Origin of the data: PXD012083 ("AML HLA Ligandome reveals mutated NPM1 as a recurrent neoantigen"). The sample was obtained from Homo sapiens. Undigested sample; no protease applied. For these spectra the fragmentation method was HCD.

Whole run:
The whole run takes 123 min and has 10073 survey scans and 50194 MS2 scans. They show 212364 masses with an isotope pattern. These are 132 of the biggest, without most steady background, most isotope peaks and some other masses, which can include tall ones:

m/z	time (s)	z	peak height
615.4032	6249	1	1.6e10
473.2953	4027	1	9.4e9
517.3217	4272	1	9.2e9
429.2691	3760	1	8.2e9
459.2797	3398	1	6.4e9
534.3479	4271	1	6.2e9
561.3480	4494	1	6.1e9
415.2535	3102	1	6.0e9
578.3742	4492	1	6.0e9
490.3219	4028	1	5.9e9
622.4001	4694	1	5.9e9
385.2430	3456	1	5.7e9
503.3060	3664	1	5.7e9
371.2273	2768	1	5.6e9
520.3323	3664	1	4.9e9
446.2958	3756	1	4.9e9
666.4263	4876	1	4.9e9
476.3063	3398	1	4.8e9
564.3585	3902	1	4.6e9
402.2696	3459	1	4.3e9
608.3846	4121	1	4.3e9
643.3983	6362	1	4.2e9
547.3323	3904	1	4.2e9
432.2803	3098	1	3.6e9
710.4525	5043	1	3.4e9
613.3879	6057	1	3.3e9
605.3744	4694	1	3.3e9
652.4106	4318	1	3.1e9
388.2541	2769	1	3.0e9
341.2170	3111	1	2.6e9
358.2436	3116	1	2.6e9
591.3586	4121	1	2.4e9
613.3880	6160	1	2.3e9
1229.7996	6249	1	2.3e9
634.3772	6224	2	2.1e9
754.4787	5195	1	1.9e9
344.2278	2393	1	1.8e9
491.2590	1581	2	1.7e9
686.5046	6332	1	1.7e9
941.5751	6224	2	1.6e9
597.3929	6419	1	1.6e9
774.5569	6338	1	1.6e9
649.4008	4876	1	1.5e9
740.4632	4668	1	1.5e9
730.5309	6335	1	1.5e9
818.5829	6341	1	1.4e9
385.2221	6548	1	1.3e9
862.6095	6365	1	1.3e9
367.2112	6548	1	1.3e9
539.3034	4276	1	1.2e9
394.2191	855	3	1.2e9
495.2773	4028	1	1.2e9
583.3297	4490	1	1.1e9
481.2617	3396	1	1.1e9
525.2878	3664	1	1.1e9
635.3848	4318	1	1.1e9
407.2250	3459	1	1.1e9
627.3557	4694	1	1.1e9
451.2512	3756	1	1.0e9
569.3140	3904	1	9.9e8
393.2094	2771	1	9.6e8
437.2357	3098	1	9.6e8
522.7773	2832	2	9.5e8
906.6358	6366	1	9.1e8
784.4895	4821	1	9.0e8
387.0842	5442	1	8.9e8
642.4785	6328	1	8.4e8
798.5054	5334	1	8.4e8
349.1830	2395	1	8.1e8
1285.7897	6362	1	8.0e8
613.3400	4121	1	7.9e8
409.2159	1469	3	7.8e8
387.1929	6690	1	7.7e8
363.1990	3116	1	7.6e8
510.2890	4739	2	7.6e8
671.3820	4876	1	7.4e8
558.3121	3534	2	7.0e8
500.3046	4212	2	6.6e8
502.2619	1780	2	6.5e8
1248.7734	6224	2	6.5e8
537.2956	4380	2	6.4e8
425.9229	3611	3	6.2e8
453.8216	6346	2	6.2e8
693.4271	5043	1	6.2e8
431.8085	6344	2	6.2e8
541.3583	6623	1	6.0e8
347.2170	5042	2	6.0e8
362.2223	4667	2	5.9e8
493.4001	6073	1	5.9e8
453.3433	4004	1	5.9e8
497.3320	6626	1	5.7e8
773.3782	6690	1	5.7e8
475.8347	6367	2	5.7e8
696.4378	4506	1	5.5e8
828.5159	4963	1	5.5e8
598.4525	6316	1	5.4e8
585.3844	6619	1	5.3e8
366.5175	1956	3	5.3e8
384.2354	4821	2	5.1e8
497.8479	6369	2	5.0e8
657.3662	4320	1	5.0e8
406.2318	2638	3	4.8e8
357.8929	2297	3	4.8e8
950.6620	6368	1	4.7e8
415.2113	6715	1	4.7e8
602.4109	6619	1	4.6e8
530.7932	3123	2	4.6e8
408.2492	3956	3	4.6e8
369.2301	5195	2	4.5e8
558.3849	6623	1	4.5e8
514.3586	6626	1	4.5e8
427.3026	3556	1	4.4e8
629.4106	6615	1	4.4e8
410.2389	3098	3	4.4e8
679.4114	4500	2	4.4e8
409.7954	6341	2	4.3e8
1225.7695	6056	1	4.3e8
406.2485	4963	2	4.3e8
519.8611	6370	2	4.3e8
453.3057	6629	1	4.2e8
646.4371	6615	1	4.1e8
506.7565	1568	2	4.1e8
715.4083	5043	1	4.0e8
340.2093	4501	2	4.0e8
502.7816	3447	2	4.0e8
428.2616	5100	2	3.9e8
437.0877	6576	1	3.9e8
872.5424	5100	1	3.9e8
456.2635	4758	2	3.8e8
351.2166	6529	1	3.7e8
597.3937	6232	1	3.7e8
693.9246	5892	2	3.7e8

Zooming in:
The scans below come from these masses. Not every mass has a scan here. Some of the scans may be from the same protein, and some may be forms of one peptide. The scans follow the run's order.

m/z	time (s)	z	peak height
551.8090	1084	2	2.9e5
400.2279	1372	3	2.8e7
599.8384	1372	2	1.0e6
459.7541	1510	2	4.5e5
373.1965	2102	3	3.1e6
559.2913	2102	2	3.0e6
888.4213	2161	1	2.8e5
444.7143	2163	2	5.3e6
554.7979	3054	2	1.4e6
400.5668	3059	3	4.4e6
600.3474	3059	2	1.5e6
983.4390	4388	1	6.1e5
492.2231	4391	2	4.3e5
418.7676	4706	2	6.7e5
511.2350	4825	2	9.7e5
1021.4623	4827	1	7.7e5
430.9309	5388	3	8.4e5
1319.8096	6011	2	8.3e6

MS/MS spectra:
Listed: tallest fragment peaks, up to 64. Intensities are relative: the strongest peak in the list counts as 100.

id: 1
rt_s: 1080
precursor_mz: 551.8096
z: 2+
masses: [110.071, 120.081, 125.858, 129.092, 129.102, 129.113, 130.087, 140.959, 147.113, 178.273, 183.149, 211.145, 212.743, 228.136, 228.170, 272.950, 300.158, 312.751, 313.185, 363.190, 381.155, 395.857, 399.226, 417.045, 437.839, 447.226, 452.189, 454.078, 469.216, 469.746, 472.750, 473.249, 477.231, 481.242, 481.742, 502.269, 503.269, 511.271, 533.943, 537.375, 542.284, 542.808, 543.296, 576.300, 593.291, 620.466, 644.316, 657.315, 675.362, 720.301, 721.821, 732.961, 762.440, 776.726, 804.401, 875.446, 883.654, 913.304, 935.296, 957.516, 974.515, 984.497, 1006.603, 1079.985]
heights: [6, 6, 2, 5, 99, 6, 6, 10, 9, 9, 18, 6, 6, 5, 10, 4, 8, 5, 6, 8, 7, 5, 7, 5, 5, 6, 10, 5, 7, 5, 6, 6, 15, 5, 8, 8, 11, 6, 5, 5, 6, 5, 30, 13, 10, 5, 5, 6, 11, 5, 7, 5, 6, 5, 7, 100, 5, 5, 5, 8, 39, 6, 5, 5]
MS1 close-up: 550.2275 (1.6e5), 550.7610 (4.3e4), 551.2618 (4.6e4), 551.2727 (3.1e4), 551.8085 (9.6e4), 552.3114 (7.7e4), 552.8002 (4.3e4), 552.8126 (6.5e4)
Rank 1: KVAEVVNSEK (prob. 0.99)
Source protein: Dedicator of cytokinesis protein 10 (DOCK10, Q96BY6)
Annotated peaks: 875.446 is y8, 129.102 is y1-H2O, 974.515 is y9, 543.296 is parent-NH3^2+, 477.231 is y4, 576.300 is y5, 675.362 is y6, 228.170 is b2, 147.113 is y1, 363.190 is y3, 300.158 is int VAE, 804.401 is y7, 399.226 is int VAEV, 211.145 is b2-NH3, 313.185 is int VVN, 130.087 is y1-NH3, 542.808 is parent-H2O^2+, 469.746 is b9-H2O^2+

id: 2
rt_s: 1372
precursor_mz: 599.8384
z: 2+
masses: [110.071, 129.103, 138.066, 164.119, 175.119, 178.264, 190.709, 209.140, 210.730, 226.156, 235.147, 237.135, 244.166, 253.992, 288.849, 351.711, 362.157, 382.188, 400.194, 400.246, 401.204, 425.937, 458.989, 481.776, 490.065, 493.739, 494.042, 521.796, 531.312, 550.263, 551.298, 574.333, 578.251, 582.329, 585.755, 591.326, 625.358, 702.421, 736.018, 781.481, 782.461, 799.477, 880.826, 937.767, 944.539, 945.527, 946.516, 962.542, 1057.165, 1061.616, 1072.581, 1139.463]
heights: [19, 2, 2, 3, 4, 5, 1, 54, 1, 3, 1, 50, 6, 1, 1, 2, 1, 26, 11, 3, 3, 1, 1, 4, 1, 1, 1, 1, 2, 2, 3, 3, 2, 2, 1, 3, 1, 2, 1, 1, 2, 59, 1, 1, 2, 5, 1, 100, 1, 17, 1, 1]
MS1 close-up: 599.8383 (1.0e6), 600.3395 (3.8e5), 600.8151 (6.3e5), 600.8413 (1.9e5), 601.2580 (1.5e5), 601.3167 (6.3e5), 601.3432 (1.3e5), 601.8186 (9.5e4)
Rank 1: HVYPKNSVVR (prob. 0.99)
Source protein: Acyl-coenzyme A diphosphatase NUDT19 (NUDT19, A8MXV4)
Annotated peaks: 962.542 is y8, 799.477 is y7, 209.140 is a2, 237.135 is b2, 382.188 is b3-H2O, 110.071 is H immonium, 1061.616 is y9, 400.194 is b3, 945.527 is y8-NH3, 175.119 is y1, 481.776 is y8^2+, 574.333 is y5, 591.326 is parent-NH3^2+, 400.246 is y7^2+, 226.156 is int PK, 702.421 is y6, 531.312 is y9^2+, 944.539 is y8-H2O, 782.461 is y7-NH3, 351.711 is y6^2+, 625.358 is b5, 781.481 is y7-H2O

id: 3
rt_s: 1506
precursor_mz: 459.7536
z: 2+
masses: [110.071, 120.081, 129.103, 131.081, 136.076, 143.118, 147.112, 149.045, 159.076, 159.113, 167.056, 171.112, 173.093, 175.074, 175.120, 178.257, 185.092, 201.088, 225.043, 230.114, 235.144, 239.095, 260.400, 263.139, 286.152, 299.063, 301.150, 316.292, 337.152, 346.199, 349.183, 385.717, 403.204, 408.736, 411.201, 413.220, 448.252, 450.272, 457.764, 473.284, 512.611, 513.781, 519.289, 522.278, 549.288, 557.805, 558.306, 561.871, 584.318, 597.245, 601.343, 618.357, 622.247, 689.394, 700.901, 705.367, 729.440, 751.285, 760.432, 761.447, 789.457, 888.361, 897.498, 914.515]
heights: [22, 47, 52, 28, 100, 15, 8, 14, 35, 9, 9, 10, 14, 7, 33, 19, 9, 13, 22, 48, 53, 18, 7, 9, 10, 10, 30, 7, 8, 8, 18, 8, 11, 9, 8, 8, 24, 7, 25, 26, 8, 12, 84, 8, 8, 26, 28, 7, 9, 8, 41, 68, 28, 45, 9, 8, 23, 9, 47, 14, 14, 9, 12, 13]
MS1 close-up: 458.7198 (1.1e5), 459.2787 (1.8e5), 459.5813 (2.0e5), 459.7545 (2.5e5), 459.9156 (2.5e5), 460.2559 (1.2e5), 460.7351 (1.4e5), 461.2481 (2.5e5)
Rank 1: SAAAVAVSSR (prob. 0.99)
Source protein: Dedicator of cytokinesis protein 10 (DOCK10, Q96BY6)
Annotated peaks: 519.289 is y5, 618.357 is y6, 230.114 is b3, 760.432 is y8, 689.394 is y7, 159.076 is b2, 175.120 is y1, 301.150 is b4, 131.081 is a2, 448.252 is y4, 349.183 is y3

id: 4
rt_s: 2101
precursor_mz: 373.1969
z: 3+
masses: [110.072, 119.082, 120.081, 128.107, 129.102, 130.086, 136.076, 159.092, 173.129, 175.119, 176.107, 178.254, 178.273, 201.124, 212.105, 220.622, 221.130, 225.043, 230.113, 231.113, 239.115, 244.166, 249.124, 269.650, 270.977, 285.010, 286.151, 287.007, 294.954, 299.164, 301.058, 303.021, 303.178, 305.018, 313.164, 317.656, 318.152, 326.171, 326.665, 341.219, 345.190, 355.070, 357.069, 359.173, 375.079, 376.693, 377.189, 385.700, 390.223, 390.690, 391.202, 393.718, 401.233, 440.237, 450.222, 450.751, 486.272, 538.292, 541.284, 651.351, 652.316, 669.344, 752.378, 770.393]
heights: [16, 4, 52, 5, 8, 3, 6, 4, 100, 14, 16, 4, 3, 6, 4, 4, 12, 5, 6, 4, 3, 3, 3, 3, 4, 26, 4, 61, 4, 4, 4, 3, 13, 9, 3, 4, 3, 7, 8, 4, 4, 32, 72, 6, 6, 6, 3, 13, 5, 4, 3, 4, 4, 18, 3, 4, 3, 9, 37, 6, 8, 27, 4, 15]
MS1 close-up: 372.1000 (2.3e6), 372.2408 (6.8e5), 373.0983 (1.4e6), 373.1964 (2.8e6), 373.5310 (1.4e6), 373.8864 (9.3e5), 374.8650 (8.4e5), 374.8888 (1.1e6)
Rank 1: SLFTQTHQR (prob. 0.99)
Source protein: Dedicator of cytokinesis protein 10 (DOCK10, Q96BY6)
Annotated peaks: 173.129 is a2, 120.081 is F immonium, 541.284 is y4, 669.344 is y5, 440.237 is y3, 110.072 is H immonium, 770.393 is y6, 175.119 is y1, 303.178 is y2, 385.700 is y6^2+, 221.130 is int FT-CO, 326.665 is y5-NH3^2+, 652.316 is y5-NH3, 326.171 is y5-H2O^2+, 201.124 is b2, 376.693 is y6-H2O^2+, 230.113 is int TQ, 212.105 is int TQ-H2O, 231.113 is int FT-H2O, 286.151 is y2-NH3, 220.622 is y3^2+, 752.378 is y6-H2O, 249.124 is int FT, 377.189 is y6-NH3^2+, 239.115 is int TH

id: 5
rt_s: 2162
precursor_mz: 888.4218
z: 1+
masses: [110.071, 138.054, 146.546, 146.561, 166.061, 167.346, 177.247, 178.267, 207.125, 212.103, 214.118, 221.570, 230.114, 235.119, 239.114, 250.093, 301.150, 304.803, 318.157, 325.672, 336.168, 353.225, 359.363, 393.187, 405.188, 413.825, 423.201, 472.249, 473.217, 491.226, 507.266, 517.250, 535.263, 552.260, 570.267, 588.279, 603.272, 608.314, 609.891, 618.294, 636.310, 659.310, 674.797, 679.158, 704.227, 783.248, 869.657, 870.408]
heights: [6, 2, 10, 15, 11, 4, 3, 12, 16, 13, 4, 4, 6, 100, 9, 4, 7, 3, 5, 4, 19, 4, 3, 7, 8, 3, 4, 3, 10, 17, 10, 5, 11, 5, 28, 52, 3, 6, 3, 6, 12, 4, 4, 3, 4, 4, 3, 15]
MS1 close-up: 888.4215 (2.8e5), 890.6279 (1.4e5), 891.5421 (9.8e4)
Rank 1: ASAAPHTSF (prob. 0.99)
Source protein: Scm-like with four MBT domains protein 2 (SFMBT2, Q5VUG0)
Annotated peaks: 588.279 is y5, 570.267 is y5-H2O, 336.168 is int PHT, 491.226 is y4, 870.408 is parent-H2O, 636.310 is b7, 535.263 is b6, 473.217 is y4-H2O, 507.266 is a6, 301.150 is b4, 608.314 is a7, 618.294 is b7-H2O, 230.114 is b3, 110.071 is H immonium, 318.157 is int PHT-H2O, 517.250 is b6-H2O, 659.310 is y6, 423.201 is int PHTS

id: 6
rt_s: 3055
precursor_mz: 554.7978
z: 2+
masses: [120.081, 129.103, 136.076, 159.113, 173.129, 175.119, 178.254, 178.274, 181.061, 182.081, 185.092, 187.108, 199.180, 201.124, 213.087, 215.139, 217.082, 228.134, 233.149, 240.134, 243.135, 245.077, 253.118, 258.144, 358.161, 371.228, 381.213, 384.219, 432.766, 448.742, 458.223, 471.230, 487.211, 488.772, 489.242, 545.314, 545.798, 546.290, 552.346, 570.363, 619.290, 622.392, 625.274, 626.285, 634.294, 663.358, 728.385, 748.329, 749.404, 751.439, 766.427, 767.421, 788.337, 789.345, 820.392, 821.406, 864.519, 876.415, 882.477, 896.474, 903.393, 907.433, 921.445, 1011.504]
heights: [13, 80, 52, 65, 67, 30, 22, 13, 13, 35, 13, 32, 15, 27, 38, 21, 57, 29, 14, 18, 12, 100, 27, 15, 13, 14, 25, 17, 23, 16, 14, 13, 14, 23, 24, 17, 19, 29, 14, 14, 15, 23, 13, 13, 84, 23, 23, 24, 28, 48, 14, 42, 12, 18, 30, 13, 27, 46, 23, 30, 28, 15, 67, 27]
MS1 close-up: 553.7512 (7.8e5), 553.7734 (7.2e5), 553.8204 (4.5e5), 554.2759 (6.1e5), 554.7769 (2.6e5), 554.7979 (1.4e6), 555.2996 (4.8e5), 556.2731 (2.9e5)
Rank 1: DEIEKIKAY (prob. 0.99)
Source protein: Large ribosomal subunit protein uL1m (MRPL1, Q9BYD6)
Annotated peaks: 245.077 is b2, 217.082 is a2, 136.076 is Y immonium, 751.439 is y6, 182.081 is y1, 546.290 is parent-NH3^2+, 864.519 is y7, 253.118 is y2, 381.213 is y3, 432.766 is y7^2+, 728.385 is b6, 488.772 is y8-NH3^2+, 622.392 is y5, 545.798 is parent-H2O^2+, 371.228 is int IEK, 358.161 is b3

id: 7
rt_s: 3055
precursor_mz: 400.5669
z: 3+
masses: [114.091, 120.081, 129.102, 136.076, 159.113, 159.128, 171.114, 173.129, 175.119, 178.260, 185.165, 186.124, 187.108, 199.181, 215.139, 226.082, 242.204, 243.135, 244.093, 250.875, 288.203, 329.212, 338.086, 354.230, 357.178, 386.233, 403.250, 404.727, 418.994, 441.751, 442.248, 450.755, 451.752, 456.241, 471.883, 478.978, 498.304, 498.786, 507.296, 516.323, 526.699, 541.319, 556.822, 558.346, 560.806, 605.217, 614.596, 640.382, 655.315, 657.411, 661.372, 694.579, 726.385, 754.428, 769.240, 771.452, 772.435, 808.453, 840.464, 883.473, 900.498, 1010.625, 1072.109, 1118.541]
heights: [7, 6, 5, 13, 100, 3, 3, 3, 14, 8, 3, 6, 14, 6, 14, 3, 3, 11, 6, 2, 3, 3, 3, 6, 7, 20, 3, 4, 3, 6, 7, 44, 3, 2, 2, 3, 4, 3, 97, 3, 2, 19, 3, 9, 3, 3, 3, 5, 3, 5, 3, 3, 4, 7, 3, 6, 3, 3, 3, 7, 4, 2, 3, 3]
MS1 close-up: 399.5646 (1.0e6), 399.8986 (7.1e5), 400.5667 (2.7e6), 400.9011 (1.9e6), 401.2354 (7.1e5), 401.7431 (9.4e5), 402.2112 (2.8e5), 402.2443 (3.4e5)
Rank 1: SVIENVGGRLR (prob. 0.99)
Source protein: Scm-like with four MBT domains protein 2 (SFMBT2, Q5VUG0)
Annotated peaks: 159.113 is a2, 507.296 is y9^2+, 450.755 is y8^2+, 386.233 is y7^2+, 541.319 is y5-NH3, 215.139 is int IE-CO, 187.108 is b2, 175.119 is y1, 243.135 is int IE, 558.346 is y5, 754.428 is y7-NH3, 357.178 is int IEN, 883.473 is y8-NH3, 771.452 is y7, 441.751 is y8-H2O^2+, 244.093 is int EN, 657.411 is y6, 900.498 is y8, 288.203 is y2, 329.212 is y6^2+, 226.082 is int EN-H2O, 498.786 is y9-NH3^2+

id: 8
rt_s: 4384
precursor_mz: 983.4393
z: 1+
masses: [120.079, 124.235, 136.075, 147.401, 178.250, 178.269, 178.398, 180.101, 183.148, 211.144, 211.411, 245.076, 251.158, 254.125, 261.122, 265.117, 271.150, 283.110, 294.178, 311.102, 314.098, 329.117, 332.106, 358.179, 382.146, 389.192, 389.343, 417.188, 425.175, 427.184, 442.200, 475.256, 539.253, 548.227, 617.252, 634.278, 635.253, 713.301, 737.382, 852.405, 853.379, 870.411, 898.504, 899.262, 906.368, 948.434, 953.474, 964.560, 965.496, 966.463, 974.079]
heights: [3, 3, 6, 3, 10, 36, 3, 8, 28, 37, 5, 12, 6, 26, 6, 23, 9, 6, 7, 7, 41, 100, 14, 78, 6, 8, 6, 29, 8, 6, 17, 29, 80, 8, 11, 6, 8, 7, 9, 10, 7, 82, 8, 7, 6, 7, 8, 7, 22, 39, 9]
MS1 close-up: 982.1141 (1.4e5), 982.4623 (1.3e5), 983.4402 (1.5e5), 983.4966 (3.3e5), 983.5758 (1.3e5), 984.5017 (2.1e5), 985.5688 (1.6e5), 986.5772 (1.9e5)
Rank 1: DESIPIM[Oxidation]Y (prob. 0.95)
Source protein: ZZ-type zinc finger-containing protein 3 (ZZZ3, Q8IYH5)
Annotated peaks: 329.117 is y2, 539.253 is y4, 358.179 is int PIM[Oxidation], 475.256 is y4-CH4SO, 265.117 is y2-CH4SO, 442.200 is y3, 332.106 is b3, 245.076 is b2, 427.184 is b4-H2O, 136.075 is Y immonium

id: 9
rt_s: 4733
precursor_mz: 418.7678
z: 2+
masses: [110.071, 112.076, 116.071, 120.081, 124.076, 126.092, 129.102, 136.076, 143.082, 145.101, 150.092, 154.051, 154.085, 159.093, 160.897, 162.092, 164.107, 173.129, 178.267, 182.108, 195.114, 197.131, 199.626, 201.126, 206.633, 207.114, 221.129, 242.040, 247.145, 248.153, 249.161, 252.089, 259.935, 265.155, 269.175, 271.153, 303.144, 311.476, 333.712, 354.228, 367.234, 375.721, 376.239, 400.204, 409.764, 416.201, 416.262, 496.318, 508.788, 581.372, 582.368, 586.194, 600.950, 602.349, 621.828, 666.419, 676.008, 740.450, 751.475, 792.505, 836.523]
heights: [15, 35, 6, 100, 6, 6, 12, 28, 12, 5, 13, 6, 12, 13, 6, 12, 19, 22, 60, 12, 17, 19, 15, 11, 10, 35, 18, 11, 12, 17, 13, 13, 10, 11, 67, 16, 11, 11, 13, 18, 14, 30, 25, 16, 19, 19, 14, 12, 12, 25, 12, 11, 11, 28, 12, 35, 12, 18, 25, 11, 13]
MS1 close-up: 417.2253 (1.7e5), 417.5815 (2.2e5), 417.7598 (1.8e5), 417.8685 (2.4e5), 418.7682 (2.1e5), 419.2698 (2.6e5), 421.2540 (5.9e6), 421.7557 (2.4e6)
Rank 1: unidentified

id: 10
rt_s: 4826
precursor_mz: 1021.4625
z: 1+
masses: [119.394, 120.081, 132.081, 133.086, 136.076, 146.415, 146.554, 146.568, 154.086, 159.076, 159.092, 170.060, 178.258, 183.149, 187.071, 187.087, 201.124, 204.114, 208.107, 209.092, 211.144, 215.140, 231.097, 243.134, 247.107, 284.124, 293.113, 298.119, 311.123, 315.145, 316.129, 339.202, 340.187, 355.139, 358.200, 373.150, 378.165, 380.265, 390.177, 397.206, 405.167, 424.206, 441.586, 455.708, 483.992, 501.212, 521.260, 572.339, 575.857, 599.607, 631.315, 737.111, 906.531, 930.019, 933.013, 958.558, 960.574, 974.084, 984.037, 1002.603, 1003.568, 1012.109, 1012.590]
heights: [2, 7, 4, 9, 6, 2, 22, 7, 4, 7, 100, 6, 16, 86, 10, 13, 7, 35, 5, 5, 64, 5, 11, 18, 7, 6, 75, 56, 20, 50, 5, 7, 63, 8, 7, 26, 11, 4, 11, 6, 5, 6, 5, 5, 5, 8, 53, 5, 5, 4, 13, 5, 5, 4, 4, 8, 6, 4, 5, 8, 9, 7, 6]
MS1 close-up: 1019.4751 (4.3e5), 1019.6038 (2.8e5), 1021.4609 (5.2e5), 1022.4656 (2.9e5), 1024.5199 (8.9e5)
Rank 1: GEWQPIEY (prob. 0.99)
Source protein: Acyl-CoA 6-desaturase (FADS2, O95864)
Annotated peaks: 159.092 is W immonium, 293.113 is y2-H2O, 340.187 is int PIE, 521.260 is y4, 373.150 is b3, 311.123 is y2, 187.071 is b2, 501.212 is b4, 339.202 is int QPI, 159.076 is a2, 136.076 is Y immonium, 424.206 is y3

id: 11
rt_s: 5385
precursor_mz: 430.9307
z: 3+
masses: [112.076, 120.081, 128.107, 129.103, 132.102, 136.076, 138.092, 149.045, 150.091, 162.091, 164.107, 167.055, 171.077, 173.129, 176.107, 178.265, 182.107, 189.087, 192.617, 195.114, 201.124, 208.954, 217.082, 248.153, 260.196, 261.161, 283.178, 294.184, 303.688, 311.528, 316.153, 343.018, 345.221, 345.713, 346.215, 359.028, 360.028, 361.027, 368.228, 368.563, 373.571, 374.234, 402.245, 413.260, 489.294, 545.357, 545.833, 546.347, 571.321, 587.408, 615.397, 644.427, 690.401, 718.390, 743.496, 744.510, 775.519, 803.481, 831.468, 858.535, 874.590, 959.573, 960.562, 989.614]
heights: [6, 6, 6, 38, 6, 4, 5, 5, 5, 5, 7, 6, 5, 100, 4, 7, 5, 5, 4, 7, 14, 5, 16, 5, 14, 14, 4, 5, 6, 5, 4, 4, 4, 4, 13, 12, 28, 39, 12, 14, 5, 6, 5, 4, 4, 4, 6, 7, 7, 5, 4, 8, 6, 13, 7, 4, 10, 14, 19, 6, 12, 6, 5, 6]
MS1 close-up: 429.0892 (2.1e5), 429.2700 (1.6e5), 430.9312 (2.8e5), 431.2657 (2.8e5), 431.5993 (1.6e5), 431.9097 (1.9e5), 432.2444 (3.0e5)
Rank 1: TVTDVVRFIKL (prob. 0.99)
Source protein: Scm-like with four MBT domains protein 2 (SFMBT2, Q5VUG0)
Annotated peaks: 173.129 is a2, 260.196 is y2, 201.124 is b2, 874.590 is y7, 775.519 is y6, 132.102 is y1, 989.614 is y8, 545.833 is y9^2+, 120.081 is F immonium, 545.357 is int RFIK

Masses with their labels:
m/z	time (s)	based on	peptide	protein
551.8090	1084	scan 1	KVAEVVNSEK	DOCK10
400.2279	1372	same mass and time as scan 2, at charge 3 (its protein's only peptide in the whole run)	HVYPKNSVVR	NUDT19 (rests on one peptide)
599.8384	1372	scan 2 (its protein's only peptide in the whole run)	HVYPKNSVVR	NUDT19 (rests on one peptide)
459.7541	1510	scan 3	SAAAVAVSSR	DOCK10
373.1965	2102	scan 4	SLFTQTHQR	DOCK10
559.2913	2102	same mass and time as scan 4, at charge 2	SLFTQTHQR	DOCK10
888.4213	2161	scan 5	ASAAPHTSF	SFMBT2
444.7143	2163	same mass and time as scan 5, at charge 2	ASAAPHTSF	SFMBT2
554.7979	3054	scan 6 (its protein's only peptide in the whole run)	DEIEKIKAY	MRPL1 (rests on one peptide)
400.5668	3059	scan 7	SVIENVGGRLR	SFMBT2
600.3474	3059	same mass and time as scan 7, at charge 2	SVIENVGGRLR	SFMBT2
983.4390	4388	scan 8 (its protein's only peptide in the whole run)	DESIPIM[Oxidation]Y	ZZZ3 (rests on one peptide)
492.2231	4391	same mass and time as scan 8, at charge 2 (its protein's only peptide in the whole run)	DESIPIM[Oxidation]Y	ZZZ3 (rests on one peptide)
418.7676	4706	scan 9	unknown	-
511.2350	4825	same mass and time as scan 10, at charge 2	GEWQPIEY	FADS2
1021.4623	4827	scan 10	GEWQPIEY	FADS2
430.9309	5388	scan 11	TVTDVVRFIKL	SFMBT2
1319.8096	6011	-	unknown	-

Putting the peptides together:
- Scans 1, 3 and 4: 3 peptides of Dedicator of cytokinesis protein 10 (DOCK10, Q96BY6). These scans cover residues 28-37, 1495-1503 and 1862-1871 of its 2186 residues.
- Scans 5, 7 and 11: 3 peptides of Scm-like with four MBT domains protein 2 (SFMBT2, Q5VUG0). These scans cover residues 55-63, 207-217 and 825-835 of its 894 residues.